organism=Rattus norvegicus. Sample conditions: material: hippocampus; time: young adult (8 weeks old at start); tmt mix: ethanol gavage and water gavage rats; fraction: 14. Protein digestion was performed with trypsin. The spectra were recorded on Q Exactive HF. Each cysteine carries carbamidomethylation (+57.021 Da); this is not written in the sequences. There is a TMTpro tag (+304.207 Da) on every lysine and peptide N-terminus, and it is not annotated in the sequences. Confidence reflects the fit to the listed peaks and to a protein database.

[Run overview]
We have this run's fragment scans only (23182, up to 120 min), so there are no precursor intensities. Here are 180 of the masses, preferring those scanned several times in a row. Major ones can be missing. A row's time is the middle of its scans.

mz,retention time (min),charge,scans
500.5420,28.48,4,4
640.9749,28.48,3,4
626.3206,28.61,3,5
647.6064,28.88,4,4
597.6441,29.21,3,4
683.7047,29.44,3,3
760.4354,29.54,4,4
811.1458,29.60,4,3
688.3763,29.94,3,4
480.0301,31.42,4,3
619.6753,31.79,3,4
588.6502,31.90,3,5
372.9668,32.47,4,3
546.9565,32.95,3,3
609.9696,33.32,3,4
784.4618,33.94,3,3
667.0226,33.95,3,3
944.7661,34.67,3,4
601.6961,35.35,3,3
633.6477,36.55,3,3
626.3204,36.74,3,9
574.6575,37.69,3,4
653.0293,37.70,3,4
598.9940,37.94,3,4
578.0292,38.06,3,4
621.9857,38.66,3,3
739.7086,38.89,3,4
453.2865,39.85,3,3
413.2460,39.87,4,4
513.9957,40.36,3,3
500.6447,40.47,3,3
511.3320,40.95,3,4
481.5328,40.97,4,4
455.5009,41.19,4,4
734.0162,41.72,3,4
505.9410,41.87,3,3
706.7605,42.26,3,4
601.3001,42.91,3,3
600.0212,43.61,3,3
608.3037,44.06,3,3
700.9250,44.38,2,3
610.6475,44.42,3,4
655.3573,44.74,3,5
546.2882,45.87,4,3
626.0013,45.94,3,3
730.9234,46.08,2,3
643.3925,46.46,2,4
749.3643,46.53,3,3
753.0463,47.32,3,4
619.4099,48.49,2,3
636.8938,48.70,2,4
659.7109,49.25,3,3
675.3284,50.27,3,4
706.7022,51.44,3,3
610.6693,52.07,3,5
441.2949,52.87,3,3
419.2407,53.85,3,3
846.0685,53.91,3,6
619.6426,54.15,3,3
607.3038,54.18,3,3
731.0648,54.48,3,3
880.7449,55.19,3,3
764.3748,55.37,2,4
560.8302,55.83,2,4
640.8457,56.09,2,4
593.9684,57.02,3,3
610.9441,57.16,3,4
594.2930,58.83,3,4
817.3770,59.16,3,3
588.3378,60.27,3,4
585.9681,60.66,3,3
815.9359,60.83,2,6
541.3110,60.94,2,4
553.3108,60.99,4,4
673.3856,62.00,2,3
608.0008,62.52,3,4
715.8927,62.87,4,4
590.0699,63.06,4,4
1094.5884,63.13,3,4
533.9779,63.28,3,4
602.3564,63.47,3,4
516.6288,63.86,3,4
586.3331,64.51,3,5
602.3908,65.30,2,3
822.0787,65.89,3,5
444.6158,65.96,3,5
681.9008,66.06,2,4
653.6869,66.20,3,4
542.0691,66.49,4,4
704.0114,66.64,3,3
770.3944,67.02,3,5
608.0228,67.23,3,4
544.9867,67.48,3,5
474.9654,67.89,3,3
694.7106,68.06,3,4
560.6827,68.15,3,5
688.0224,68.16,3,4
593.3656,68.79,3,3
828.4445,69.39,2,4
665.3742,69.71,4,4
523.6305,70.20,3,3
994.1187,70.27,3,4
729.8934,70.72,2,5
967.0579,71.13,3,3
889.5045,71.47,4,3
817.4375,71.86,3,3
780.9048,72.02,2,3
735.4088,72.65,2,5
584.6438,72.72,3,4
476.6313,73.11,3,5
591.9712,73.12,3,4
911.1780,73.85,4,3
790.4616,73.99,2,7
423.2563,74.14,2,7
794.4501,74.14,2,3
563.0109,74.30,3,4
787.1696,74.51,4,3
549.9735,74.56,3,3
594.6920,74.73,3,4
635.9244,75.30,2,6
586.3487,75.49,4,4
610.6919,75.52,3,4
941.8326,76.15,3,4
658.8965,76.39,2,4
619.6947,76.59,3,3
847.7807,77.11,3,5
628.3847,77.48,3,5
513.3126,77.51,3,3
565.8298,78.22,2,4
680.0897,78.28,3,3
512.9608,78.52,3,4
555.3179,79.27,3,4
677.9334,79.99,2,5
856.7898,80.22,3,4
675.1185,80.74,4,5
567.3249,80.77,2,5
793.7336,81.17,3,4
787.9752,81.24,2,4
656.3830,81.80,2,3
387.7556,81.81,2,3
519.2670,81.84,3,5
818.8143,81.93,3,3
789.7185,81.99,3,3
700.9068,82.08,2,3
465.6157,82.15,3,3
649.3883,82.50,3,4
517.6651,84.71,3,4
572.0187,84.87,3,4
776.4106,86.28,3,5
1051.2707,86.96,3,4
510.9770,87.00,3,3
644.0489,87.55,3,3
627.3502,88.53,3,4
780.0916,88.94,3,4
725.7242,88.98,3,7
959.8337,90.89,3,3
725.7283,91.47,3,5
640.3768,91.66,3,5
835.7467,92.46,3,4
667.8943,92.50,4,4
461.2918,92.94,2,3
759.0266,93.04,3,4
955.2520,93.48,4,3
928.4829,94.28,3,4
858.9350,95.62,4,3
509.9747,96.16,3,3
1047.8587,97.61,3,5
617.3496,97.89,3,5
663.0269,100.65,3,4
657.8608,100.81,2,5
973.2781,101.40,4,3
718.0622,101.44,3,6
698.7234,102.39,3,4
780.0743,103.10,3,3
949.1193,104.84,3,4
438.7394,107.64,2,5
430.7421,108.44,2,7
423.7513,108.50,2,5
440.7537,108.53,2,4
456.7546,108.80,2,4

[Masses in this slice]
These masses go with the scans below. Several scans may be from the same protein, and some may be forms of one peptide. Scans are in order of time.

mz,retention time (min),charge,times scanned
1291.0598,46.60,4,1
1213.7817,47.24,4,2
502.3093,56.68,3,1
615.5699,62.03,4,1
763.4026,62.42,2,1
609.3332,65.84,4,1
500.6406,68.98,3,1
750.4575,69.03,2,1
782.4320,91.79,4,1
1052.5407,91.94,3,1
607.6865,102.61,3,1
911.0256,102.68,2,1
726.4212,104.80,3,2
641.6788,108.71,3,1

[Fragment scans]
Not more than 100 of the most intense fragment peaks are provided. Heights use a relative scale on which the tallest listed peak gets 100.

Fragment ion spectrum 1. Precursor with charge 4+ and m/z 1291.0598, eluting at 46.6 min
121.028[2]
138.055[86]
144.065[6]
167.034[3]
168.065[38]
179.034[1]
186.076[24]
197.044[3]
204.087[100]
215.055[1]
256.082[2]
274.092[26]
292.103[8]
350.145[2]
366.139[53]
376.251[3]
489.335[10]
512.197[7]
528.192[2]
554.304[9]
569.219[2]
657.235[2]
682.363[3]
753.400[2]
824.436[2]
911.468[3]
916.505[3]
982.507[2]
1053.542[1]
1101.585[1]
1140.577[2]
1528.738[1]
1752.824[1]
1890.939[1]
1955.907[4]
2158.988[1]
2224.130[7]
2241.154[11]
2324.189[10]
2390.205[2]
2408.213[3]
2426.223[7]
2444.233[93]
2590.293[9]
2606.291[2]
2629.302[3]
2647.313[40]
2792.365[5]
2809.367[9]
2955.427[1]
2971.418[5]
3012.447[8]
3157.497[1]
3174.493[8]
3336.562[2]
Assigned peaks: HexNAc fragment = 138.055 | HexNAc fragment = 144.065 | HexNAc-2H2O = 168.065 | HexNAc-H2O = 186.076 | HexNAc = 204.087 | NeuAc-H2O = 274.092 | NeuAc = 292.103 | HexHexNAc = 366.139 | b1+ = 376.251 | b2+ = 489.335 | HexHexNAcFuc = 512.197 | Hex2HexNAc = 528.192 | y5+ = 554.304 | HexHexNAcNeuAc = 657.235 | y7+ = 682.363 | y8+ = 753.400 | y9+ = 824.436 | y10+ = 911.468 | b7+ = 916.505 | y11+ = 982.507 | y12+ = 1053.542 | b9+ = 1101.585 | y13+ = 1140.577 | y20+ = 1752.824 | Y0+ = 2241.154 | Y1+ = 2444.233 | Y1+Fuc+ = 2590.293 | Y2+ = 2647.313 | Y3+ = 2809.367 | Y4+ = 2971.418
Match: ALPGGTDN(HexNAc6Hex6Fuc1NeuAc2)ASAASAAGAPGPQR isolated at M+1
Estimated confidence: fairly high
Lower-ranked matches: none in contention

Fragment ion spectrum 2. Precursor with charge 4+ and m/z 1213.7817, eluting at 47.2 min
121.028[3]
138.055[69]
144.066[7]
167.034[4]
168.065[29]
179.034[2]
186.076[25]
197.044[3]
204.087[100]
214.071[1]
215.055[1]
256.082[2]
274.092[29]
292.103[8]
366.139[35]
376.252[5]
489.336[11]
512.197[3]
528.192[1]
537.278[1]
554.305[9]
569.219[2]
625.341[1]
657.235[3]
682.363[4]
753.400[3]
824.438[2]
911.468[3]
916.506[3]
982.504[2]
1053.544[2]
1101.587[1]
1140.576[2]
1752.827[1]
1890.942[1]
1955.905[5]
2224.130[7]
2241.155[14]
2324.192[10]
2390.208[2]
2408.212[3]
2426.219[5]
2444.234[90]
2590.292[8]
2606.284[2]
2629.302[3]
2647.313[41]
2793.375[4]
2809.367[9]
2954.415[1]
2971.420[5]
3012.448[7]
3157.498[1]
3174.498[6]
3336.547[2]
Assigned peaks: HexNAc fragment = 138.055 | HexNAc fragment = 144.066 | HexNAc-2H2O = 168.065 | HexNAc-H2O = 186.076 | HexNAc = 204.087 | NeuAc-H2O = 274.092 | NeuAc = 292.103 | HexHexNAc = 366.139 | b1+ = 376.252 | b2+ = 489.336 | Hex2HexNAc = 528.192 | y5-NH3+ = 537.278 | y5+ = 554.305 | y6+ = 625.341 | HexHexNAcNeuAc = 657.235 | y7+ = 682.363 | y8+ = 753.400 | y9+ = 824.438 | y10+ = 911.468 | b7+ = 916.506 | y11+ = 982.504 | y12+ = 1053.544 | b9+ = 1101.587 | y13+ = 1140.576 | y20+ = 1752.827 | Y0+ = 2241.155 | Y1+ = 2444.234 | Y2+ = 2647.313 | Y3+ = 2809.367 | Y4+ = 2971.420
Match: ALPGGTDNASAASAAGAPGPQR plus an N-glycan near 2611 Da; its composition is open
Estimated confidence: fairly high
Lower-ranked matches: none in contention

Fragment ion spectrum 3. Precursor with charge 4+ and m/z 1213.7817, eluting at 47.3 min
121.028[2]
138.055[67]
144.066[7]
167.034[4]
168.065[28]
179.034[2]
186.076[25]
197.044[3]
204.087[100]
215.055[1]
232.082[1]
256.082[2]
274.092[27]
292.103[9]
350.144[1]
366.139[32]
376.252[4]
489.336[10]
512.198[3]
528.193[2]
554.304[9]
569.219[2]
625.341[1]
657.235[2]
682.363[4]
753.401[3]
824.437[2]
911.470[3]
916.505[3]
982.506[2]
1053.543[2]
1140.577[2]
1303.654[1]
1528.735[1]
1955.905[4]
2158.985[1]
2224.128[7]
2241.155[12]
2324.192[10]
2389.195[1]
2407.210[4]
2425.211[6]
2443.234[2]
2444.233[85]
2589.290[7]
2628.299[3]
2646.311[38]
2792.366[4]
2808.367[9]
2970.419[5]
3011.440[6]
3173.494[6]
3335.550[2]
Assigned peaks: HexNAc fragment = 138.055 | HexNAc fragment = 144.066 | HexNAc-2H2O = 168.065 | HexNAc-H2O = 186.076 | HexNAc = 204.087 | NeuAc-H2O = 274.092 | NeuAc = 292.103 | HexHexNAc = 366.139 | b1+ = 376.252 | b2+ = 489.336 | Hex2HexNAc = 528.193 | y5+ = 554.304 | y6+ = 625.341 | HexHexNAcNeuAc = 657.235 | y7+ = 682.363 | y8+ = 753.401 | y9+ = 824.437 | y10+ = 911.470 | b7+ = 916.505 | y11+ = 982.506 | y12+ = 1053.543 | y13+ = 1140.577 | Y0+ = 2241.155 | Y1+ = 2444.233
Match: ALPGGTDNASAASAAGAPGPQR with an N-glycan of about 2611 Da, composition not settled
Estimated confidence: fairly high
Lower-ranked matches: none in contention

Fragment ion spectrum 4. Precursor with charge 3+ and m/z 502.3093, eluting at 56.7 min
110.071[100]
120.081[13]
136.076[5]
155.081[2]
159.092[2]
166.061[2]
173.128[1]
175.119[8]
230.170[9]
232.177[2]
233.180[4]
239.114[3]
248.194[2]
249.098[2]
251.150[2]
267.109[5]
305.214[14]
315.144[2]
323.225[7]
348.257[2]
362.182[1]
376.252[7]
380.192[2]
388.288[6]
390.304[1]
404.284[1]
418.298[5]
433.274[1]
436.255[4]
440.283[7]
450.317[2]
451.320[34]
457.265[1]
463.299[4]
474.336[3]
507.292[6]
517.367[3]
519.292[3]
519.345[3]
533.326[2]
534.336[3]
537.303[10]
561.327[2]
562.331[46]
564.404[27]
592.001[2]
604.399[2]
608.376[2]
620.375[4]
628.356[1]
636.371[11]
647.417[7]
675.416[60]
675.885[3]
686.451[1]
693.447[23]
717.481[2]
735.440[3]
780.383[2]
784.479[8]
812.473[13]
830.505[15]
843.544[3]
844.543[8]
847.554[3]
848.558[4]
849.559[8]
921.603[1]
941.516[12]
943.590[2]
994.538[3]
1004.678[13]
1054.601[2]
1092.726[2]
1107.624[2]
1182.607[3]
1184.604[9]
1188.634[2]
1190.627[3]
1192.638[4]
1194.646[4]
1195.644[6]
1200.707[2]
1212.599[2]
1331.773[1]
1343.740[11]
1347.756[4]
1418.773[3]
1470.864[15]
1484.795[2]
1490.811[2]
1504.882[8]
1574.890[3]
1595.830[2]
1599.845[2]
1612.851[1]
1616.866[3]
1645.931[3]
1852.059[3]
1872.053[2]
Assigned peaks: H immonium = 110.071 | W immonium = 159.092 | internal HE-CO = 239.114 | internal HE-H2O = 249.098 | internal LH = 251.150 | internal HE = 267.109 | whole tag = 305.214 | internal LHE-H2O = 362.182 | internal LHE = 380.192 | y1+ = 451.320 | a1+ = 463.299 | a2+ = 534.336 | b2+ = 562.331 | y2+ = 564.404 | a3+ = 647.417 | b3+ = 675.416 | y3+ = 693.447 | a4+ = 784.479 | b4+ = 812.473 | y4+ = 830.505 | b5+ = 941.516 | y5+ = 943.590 | b6+ = 1054.601
Match: WALHELK
Estimated confidence: high
Lower-ranked matches: none in contention

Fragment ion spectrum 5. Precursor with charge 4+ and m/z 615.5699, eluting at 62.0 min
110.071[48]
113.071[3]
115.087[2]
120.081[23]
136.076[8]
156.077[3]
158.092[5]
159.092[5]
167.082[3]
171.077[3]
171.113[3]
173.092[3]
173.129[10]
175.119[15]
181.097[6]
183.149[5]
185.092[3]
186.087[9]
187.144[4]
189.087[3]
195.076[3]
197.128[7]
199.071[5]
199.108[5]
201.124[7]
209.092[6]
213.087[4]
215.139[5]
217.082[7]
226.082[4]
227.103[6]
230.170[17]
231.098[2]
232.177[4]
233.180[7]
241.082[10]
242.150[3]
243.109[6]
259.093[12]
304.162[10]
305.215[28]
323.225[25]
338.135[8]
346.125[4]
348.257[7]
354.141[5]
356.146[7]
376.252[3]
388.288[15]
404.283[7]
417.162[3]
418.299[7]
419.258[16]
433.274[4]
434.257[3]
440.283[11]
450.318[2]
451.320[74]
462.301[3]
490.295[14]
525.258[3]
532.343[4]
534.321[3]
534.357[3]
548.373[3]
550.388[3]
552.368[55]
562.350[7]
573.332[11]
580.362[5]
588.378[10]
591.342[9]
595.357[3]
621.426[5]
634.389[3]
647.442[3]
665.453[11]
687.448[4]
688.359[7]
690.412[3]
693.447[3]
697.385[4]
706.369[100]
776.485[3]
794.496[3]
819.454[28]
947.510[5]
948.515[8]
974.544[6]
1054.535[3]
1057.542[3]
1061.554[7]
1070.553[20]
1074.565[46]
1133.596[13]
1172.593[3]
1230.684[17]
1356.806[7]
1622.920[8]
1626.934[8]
Assigned peaks: internal NAG = 243.109 | whole tag = 305.215 | internal SEE = 346.125 | b1+ = 419.258 | y1+ = 451.320 | a2+ = 462.301 | b2+ = 490.295 | y2-H2O+ = 534.357 | y2+ = 552.368 | b3-H2O+ = 573.332 | b3+ = 591.342 | y3-H2O+ = 647.442 | y3+ = 665.453 | b4-H2O+ = 688.359 | b4+ = 706.369 | y4-H2O+ = 776.485 | y4+ = 794.496 | b5+ = 819.454 | b6+ = 947.510 | b7+ = 1061.554 | b9-NH3+ = 1172.593
Match: NATDLQNAGMSEEELTK
Estimated confidence: high
Lower-ranked matches: none in contention

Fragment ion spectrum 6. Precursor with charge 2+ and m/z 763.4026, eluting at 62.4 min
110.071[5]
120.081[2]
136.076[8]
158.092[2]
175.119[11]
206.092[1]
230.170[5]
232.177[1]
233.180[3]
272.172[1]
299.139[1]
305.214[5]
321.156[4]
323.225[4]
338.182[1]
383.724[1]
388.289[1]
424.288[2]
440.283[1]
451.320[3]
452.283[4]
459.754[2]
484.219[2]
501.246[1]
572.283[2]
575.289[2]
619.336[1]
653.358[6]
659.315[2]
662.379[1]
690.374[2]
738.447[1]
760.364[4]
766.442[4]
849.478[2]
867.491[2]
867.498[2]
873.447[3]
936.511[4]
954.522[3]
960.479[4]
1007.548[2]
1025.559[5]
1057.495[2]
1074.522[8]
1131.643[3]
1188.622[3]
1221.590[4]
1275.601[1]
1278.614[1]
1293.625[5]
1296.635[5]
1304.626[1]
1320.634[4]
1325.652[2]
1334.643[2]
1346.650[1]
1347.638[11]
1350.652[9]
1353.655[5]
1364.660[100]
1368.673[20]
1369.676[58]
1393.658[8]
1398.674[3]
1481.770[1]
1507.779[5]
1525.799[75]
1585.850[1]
Assigned peaks: F immonium = 120.081 | Y immonium = 136.076 | y1-NH3+ = 158.092 | y1+ = 175.119 | whole tag = 305.214 | y2-NH3+ = 321.156 | y2+ = 338.182 | a1+ = 424.288 | b1+ = 452.283 | y3-NH3+ = 484.219 | y3+ = 501.246 | y4+ = 572.283 | b3+ = 653.358 | y5+ = 659.315 | a4+ = 738.447 | y6+ = 760.364 | b4+ = 766.442 | b5-H2O+ = 849.478 | b5+ = 867.491 | y7+ = 873.447 | b6-H2O+ = 936.511 | b6+ = 954.522 | y8+ = 960.479 | b7-H2O+ = 1007.548 | b7+ = 1025.559 | y9-NH3+ = 1057.495 | y9+ = 1074.522 | b8+ = 1188.622 | p+ = 1525.799
Match: FNSITSAYYR
Estimated confidence: high
Lower-ranked matches: none in contention

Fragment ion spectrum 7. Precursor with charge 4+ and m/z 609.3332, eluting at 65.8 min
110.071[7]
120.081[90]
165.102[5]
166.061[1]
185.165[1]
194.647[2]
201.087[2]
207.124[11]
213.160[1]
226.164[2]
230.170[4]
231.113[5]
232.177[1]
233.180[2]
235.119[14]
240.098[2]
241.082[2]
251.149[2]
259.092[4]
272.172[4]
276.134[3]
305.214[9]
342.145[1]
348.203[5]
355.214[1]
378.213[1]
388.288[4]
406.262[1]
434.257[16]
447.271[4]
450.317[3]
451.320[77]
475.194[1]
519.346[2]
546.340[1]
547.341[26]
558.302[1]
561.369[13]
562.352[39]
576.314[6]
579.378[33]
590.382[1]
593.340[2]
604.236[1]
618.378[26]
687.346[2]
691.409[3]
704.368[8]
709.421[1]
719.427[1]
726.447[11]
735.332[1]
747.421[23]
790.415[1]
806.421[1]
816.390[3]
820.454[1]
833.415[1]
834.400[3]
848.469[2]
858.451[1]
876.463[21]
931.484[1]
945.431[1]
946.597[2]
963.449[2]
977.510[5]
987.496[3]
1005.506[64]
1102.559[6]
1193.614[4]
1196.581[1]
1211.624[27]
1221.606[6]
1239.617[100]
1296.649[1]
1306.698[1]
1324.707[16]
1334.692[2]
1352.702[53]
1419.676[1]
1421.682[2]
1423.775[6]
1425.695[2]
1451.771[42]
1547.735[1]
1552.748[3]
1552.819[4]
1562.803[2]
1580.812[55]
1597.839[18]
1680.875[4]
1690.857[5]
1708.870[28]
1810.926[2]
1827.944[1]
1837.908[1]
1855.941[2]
Assigned peaks: H immonium = 110.071 | F immonium = 120.081 | internal LV-CO = 185.165 | internal AE = 201.087 | internal PH-CO = 207.124 | internal LV = 213.160 | y1++ = 226.164 | internal PH = 235.119 | internal EE-H2O = 241.082 | internal HL = 251.149 | internal EE = 259.092 | internal QF = 276.134 | whole tag = 305.214 | internal PHL = 348.203 | y3-NH3++ = 355.214 | a1+ = 406.262 | b1+ = 434.257 | internal PHLV = 447.271 | y1+ = 451.320 | a2+ = 519.346 | b2+ = 547.341 | y2-H2O+ = 561.369 | y2-NH3+ = 562.352 | internal PHLVE = 576.314 | y2+ = 579.378 | a3+ = 590.382 | b3+ = 618.378 | internal PHLVEQ = 704.368 | y3-NH3+ = 709.421 | a4+ = 719.427 | y3+ = 726.447 | b4+ = 747.421 | a5+ = 848.469 | b5-H2O+ = 858.451 | b5+ = 876.463 | a6+ = 977.510 | b6-H2O+ = 987.496 | b6+ = 1005.506 | b7+ = 1102.559 | a8+ = 1211.624 | b8-H2O+ = 1221.606 | b8+ = 1239.617 | a9+ = 1324.707 | b9-H2O+ = 1334.692 | b9+ = 1352.702 | a10+ = 1423.775 | b10+ = 1451.771 | a11+ = 1552.819 | b11-H2O+ = 1562.803 | b11+ = 1580.812 | a12+ = 1680.875 | b12-H2O+ = 1690.857 | b12+ = 1708.870 | a13+ = 1827.944 | b13+ = 1855.941
Match: ELAEEEPHLVEQFQK
Estimated confidence: high
Lower-ranked matches: none in contention

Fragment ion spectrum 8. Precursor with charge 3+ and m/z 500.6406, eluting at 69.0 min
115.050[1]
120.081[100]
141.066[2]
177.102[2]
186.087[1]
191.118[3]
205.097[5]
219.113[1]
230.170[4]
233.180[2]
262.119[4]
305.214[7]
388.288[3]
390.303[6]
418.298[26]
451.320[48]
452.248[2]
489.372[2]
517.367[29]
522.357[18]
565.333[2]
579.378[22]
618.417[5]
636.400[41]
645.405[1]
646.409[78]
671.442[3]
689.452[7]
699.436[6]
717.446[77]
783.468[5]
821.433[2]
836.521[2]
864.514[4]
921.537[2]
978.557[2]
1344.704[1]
Assigned peaks: internal GG = 115.050 | F immonium = 120.081 | internal FG-CO = 177.102 | internal GGA = 186.087 | internal AF-CO = 191.118 | internal FG = 205.097 | internal AF = 219.113 | internal FGG = 262.119 | whole tag = 305.214 | a1+ = 390.303 | b1+ = 418.298 | y1+ = 451.320 | a2+ = 489.372 | b2+ = 517.367 | y2+ = 522.357 | y3+ = 579.378 | a3+ = 618.417 | y4+ = 636.400 | b3+ = 646.409 | a4+ = 689.452 | b4-H2O+ = 699.436 | b4+ = 717.446 | y5+ = 783.468 | a5+ = 836.521 | b5+ = 864.514 | b6+ = 921.537 | b7+ = 978.557
Match: LVEAFGGAK
Estimated confidence: high
Lower-ranked matches: none in contention

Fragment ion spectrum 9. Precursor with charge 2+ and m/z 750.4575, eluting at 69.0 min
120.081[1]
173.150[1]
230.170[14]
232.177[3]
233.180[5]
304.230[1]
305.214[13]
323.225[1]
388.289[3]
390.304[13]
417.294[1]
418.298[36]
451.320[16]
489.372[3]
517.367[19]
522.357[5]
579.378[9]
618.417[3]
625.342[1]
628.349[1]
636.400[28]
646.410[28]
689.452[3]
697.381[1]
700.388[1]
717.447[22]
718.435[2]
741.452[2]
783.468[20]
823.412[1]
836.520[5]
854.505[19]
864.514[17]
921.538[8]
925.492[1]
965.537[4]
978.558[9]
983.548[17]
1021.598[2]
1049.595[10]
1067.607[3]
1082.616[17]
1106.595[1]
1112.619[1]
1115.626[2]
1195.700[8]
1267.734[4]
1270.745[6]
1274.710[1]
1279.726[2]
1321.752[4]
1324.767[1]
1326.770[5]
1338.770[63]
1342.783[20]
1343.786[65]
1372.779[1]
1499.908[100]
The same neutral mass as scan 8, in a different charge state and at about the same time. The peaks in common include that scan's b5+, b6+, b7+, y1+, y2+, y3+, y4+ and y5+.
Assigned peaks: F immonium = 120.081 | whole tag = 305.214 | a1+ = 390.304 | b1+ = 418.298 | y1+ = 451.320 | a2+ = 489.372 | b2+ = 517.367 | y2+ = 522.357 | y3+ = 579.378 | a3+ = 618.417 | y4+ = 636.400 | b3+ = 646.410 | a4+ = 689.452 | b4+ = 717.447 | p-H2O++ = 741.452 | y5+ = 783.468 | a5+ = 836.520 | y6+ = 854.505 | b5+ = 864.514 | b6+ = 921.538 | y7-H2O+ = 965.537 | b7+ = 978.558 | y7+ = 983.548 | a8+ = 1021.598 | b8+ = 1049.595 | y8+ = 1082.616 | p+ = 1499.908
Match: LVEAFGGAK
Estimated confidence: high
Lower-ranked matches: none in contention

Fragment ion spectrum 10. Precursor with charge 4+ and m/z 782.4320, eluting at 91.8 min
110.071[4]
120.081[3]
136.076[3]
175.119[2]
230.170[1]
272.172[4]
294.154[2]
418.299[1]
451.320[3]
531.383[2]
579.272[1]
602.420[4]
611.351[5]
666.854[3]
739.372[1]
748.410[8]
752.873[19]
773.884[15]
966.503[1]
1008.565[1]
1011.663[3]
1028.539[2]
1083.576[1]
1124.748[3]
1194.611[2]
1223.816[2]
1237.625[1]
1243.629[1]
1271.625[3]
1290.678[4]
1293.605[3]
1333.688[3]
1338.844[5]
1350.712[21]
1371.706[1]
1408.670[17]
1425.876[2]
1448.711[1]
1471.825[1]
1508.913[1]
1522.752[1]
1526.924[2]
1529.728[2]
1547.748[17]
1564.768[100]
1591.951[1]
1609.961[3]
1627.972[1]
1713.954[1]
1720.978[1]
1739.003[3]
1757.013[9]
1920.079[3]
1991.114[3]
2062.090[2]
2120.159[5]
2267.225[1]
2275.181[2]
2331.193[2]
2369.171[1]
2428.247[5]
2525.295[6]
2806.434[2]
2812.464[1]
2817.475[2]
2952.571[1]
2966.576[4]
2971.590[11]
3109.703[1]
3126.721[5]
Assigned peaks: H immonium = 110.071 | F immonium = 120.081 | Y immonium = 136.076 | y1+ = 451.320 | y2+ = 611.351 | y3+ = 748.410 | y5+ = 1008.565 | b6+ = 1011.663 | b7+ = 1124.748 | b8+ = 1223.816 | y8+ = 1371.706 | b11-NH3+ = 1508.913 | b12-NH3+ = 1609.961 | b13-NH3+ = 1739.003 | p+ = 3126.721
Match: RPLVLQLVNSTTEYAEFLHCK
Estimated confidence: fairly high
Lower-ranked matches: none in contention

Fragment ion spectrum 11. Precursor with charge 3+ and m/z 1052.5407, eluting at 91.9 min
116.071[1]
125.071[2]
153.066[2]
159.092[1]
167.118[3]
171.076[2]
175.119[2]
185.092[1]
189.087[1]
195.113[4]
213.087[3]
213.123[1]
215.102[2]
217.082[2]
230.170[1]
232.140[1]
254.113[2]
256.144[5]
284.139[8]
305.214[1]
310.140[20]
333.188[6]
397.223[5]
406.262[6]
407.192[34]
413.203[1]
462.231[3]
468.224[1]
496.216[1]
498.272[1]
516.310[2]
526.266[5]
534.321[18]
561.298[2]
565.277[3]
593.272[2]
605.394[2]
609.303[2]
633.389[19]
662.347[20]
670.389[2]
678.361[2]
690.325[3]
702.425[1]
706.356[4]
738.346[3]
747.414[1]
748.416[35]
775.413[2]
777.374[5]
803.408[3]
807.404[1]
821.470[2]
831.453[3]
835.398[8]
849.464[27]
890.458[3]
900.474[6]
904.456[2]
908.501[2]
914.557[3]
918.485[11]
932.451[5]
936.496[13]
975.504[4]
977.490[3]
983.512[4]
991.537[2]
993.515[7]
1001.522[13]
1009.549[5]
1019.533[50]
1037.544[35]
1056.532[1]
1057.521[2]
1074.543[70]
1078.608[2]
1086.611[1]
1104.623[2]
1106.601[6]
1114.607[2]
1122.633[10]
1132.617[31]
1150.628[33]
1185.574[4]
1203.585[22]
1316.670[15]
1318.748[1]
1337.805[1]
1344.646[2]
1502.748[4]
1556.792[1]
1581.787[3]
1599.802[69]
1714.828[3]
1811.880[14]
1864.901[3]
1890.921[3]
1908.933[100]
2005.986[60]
Assigned peaks: W immonium = 159.092 | internal PP-CO = 167.118 | internal TS-H2O = 171.076 | y1+ = 175.119 | internal PS = 185.092 | internal TS = 189.087 | internal PP = 195.113 | internal PD = 213.087 | internal VD = 215.102 | internal DT = 217.082 | y2+ = 232.140 | internal PW-CO = 256.144 | internal PW = 284.139 | whole tag = 305.214 | internal PPD = 310.140 | y3+ = 333.188 | internal PWL = 397.223 | b1+ = 406.262 | internal PPPD = 407.192 | internal PSLD = 413.203 | y4+ = 462.231 | internal PDPW = 496.216 | b2-H2O+ = 516.310 | internal PWLE = 526.266 | b2+ = 534.321 | y5+ = 561.298 | internal PPDPW = 593.272 | a3+ = 605.394 | internal PDPWL = 609.303 | b3+ = 633.389 | y6+ = 662.347 | internal PPPDPW = 690.325 | internal PPDPWL = 706.356 | internal PDPWLE = 738.346 | b4+ = 748.416 | y7+ = 777.374 | a5+ = 821.470 | b5-H2O+ = 831.453 | b5+ = 849.464 | y8+ = 890.458 | a6+ = 908.501 | b6-H2O+ = 918.485 | b6+ = 936.496 | y9+ = 977.490 | a7+ = 1009.549 | b7-H2O+ = 1019.533 | b7+ = 1037.544 | y10-H2O+ = 1056.532 | y10-NH3+ = 1057.521 | y10+ = 1074.543 | a8+ = 1122.633 | b8-H2O+ = 1132.617 | b8+ = 1150.628 | y11-H2O+ = 1185.574 | y11+ = 1203.585 | y12+ = 1316.670 | y13+ = 1502.748 | y14-H2O+ = 1581.787 | y14+ = 1599.802 | y15+ = 1714.828 | y16+ = 1811.880 | y17-H2O+ = 1890.921 | y17+ = 1908.933 | y18+ = 2005.986
Match: TQVDTSTLPPPDPWLEPSLDTVETGR
Estimated confidence: high
Lower-ranked matches: none in contention

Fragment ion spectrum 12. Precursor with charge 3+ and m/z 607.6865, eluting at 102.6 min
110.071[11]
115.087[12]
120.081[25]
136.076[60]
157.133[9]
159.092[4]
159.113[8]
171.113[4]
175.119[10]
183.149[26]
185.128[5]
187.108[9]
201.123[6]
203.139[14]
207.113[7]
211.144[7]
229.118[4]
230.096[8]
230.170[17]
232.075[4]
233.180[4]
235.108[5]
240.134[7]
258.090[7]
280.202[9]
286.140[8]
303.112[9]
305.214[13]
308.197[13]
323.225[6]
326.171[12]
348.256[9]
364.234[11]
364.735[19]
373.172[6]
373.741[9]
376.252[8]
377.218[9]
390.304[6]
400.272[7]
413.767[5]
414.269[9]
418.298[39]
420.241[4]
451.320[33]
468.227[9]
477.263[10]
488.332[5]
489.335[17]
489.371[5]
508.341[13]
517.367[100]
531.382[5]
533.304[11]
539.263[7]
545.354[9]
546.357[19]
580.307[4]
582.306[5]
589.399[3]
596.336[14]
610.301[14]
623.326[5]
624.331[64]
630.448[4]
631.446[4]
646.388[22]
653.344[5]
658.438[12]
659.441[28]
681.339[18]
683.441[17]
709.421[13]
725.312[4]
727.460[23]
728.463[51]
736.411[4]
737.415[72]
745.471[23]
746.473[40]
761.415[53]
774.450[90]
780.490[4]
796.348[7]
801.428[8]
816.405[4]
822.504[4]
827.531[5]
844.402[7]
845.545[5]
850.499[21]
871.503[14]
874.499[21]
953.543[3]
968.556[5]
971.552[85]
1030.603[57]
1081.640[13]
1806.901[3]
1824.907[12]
Assigned peaks: F immonium = 120.081 | y1+ = 175.119 | whole tag = 305.214 | internal PID = 326.171 | b1+ = 420.241 | b2+ = 477.263 | y5+ = 533.304 | a3+ = 596.336 | b3+ = 624.331 | y6+ = 646.388 | a4+ = 709.421 | b4+ = 737.415 | y7+ = 761.415 | a5+ = 822.504 | b5+ = 850.499 | y8+ = 874.499 | y9-H2O+ = 953.543 | y9+ = 971.552
Match: DGFLLPIDLSSLAR
Estimated confidence: high
Lower-ranked matches: none in contention

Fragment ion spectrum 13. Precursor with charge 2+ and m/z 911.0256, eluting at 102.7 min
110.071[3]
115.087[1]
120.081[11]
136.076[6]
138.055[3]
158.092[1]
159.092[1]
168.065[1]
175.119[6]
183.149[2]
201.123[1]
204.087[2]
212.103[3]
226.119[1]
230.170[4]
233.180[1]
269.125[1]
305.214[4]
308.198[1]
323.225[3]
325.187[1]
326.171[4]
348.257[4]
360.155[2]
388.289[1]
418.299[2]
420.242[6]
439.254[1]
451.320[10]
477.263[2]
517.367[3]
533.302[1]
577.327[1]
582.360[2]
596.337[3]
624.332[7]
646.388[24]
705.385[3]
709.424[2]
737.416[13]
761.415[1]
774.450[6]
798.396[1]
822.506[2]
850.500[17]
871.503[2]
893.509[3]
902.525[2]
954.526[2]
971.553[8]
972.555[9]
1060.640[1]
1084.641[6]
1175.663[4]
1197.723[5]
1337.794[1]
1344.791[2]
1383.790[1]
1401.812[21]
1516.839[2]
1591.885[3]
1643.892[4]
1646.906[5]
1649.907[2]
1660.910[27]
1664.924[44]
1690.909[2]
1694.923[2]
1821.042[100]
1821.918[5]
The same neutral mass as scan 12, at another charge and at about the same time. The peaks in common include that scan's b3+, b4+, b5+, y1+, y5+, y6+, y7+ and y9+.
Assigned peaks: F immonium = 120.081 | y1-NH3+ = 158.092 | y1+ = 175.119 | whole tag = 305.214 | internal PID = 326.171 | b1+ = 420.242 | internal LPID = 439.254 | b2+ = 477.263 | y5+ = 533.302 | a3+ = 596.337 | b3+ = 624.332 | y6+ = 646.388 | a4+ = 709.424 | b4+ = 737.416 | y7+ = 761.415 | a5+ = 822.506 | b5+ = 850.500 | y9-NH3+ = 954.526 | y9+ = 971.553 | y9+ M+1 = 972.555 | b7+ = 1060.640 | y10+ = 1084.641 | b8+ = 1175.663 | y11+ = 1197.723 | y12+ = 1344.791 | y13-H2O+ = 1383.790 | y13+ = 1401.812 | p+ = 1821.042
Match: DGFLLPIDLSSLAR
Estimated confidence: high
Lower-ranked matches: none in contention

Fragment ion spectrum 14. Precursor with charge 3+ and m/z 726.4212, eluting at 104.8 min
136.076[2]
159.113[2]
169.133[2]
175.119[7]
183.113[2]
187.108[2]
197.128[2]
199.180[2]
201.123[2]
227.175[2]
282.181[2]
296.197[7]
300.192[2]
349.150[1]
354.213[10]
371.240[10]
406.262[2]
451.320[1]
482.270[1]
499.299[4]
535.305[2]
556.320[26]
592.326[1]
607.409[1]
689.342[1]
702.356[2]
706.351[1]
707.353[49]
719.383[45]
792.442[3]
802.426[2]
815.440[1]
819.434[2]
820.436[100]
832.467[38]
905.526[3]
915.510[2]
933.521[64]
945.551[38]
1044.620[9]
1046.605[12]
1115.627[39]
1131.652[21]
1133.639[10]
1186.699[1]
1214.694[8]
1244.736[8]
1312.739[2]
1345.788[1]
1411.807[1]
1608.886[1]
Assigned peaks: Y immonium = 136.076 | internal SV-CO = 159.113 | internal PV-CO = 169.133 | y1+ = 175.119 | internal LS-H2O = 183.113 | internal SV = 187.108 | internal PV = 197.128 | internal LL-CO = 199.180 | internal LS = 201.123 | internal LL = 227.175 | internal LSV-H2O = 282.181 | internal LSV = 300.192 | internal YGQ = 349.150 | y3-NH3+ = 354.213 | y3+ = 371.240 | b1+ = 406.262 | y4-NH3+ = 482.270 | y4+ = 499.299 | b2+ = 535.305 | y5+ = 556.320 | b3+ = 592.326 | b4-H2O+ = 689.342 | y6-NH3+ = 702.356 | b4+ = 707.353 | y6+ = 719.383 | a5+ = 792.442 | b5-H2O+ = 802.426 | y7-NH3+ = 815.440 | b5+ = 820.436 | y7+ = 832.467 | a6+ = 905.526 | b6-H2O+ = 915.510 | b6+ = 933.521 | y8+ = 945.551 | y9+ = 1044.620 | b7+ = 1046.605 | b8-H2O+ = 1115.627 | y10+ = 1131.652 | b8+ = 1133.639 | b9-H2O+ = 1214.694 | y11+ = 1244.736 | b10+ = 1345.788
Match: TEGDLLLSVLLYGQPVR
Estimated confidence: high
Lower-ranked matches: none in contention

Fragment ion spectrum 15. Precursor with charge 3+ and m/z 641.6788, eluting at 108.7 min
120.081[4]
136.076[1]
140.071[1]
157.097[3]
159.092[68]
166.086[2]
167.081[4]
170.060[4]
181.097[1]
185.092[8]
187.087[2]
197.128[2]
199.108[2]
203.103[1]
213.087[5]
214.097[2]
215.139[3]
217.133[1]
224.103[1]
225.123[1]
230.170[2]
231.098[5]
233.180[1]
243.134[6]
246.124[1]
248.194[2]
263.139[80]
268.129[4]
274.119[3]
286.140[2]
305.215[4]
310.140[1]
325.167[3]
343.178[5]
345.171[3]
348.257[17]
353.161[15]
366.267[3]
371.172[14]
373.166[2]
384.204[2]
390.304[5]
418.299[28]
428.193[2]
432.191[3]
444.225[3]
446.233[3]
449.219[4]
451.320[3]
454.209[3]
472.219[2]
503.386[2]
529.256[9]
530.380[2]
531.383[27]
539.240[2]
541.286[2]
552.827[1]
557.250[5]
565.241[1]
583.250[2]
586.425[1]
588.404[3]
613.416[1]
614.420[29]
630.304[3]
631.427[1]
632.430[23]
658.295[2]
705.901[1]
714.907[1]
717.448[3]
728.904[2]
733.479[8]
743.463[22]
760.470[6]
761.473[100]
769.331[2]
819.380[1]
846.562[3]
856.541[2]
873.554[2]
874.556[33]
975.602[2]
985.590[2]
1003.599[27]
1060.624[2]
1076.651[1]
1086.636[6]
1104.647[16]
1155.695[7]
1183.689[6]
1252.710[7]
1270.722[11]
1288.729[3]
Assigned peaks: F immonium = 120.081 | internal PS-CO = 157.097 | W immonium = 159.092 | y1+ = 166.086 | internal PS-H2O = 167.081 | internal TP-H2O = 181.097 | internal PS = 185.092 | internal LT-H2O = 197.128 | internal TP = 199.108 | internal TE-CO = 203.103 | internal TE-H2O = 213.087 | internal LT = 215.139 | internal EL-H2O = 225.123 | internal TE = 231.098 | internal EL = 243.134 | internal SW-CO = 246.124 | y2+ = 263.139 | internal TPS-H2O = 268.129 | internal SW = 274.119 | internal TPS = 286.140 | whole tag = 305.215 | internal WW-CO = 345.171 | internal PSW-H2O = 353.161 | internal PSW = 371.172 | internal WW = 373.166 | a1+ = 390.304 | b1+ = 418.299 | y3+ = 449.219 | internal TPSW = 472.219 | a2+ = 503.386 | b2+ = 531.383 | internal PSWW = 557.250 | b3-H2O+ = 614.420 | b3+ = 632.430 | a4+ = 733.479 | b4-H2O+ = 743.463 | b4+ = 761.473 | y6+ = 819.380 | a5+ = 846.562 | b5-H2O+ = 856.541 | b5+ = 874.556 | a6+ = 975.602 | b6-H2O+ = 985.590 | b6+ = 1003.599 | a7+ = 1076.651 | b7-H2O+ = 1086.636 | b7+ = 1104.647 | b8-H2O+ = 1183.689 | b9-H2O+ = 1270.722 | b9+ = 1288.729
Match: LLTELETPSWWPF
Estimated confidence: high
Lower-ranked matches: none in contention

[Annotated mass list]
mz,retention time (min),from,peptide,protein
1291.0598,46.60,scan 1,ALPGGTDN(HexNAc6Hex6Fuc1NeuAc2)ASAASAAGAPGPQR isolated at M+1,Nptxr
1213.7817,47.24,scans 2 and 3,"ALPGGTDNASAASAAGAPGPQR with an N-glycan of about 2611 Da, composition not settled",Nptxr
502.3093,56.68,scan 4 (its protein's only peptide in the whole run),WALHELK,Rnf216 (rests on one peptide)
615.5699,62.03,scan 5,NATDLQNAGMSEEELTK,Peroxisomal biogenesis factor 19 (A6JG24)
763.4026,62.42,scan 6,FNSITSAYYR,Rab12
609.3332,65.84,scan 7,ELAEEEPHLVEQFQK,Peroxisomal biogenesis factor 19 (A6JG24)
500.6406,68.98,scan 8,LVEAFGGAK,Nptxr
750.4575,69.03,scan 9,LVEAFGGAK,Nptxr
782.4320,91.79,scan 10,RPLVLQLVNSTTEYAEFLHCK,Dnm1
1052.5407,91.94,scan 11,TQVDTSTLPPPDPWLEPSLDTVETGR,Dlgap2
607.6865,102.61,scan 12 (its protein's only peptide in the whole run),DGFLLPIDLSSLAR,Mif4gd (rests on one peptide)
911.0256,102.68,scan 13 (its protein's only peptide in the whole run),DGFLLPIDLSSLAR,Mif4gd (rests on one peptide)
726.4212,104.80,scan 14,TEGDLLLSVLLYGQPVR,Trim3
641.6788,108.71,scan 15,LLTELETPSWWPF,Snap47

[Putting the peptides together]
- Scans 1, 2, 3, 8 and 9: 2 peptides of Neuronal pentraxin receptor (Nptxr, O35764). These scans cover residues 35-56 and 473-481 of its 494 residues.
- Scans 5 and 7: 2 peptides of Peroxisomal biogenesis factor 19 (rCG_20208, A6JG24). These scans cover residues 93-107 and 139-155 of its 303 residues.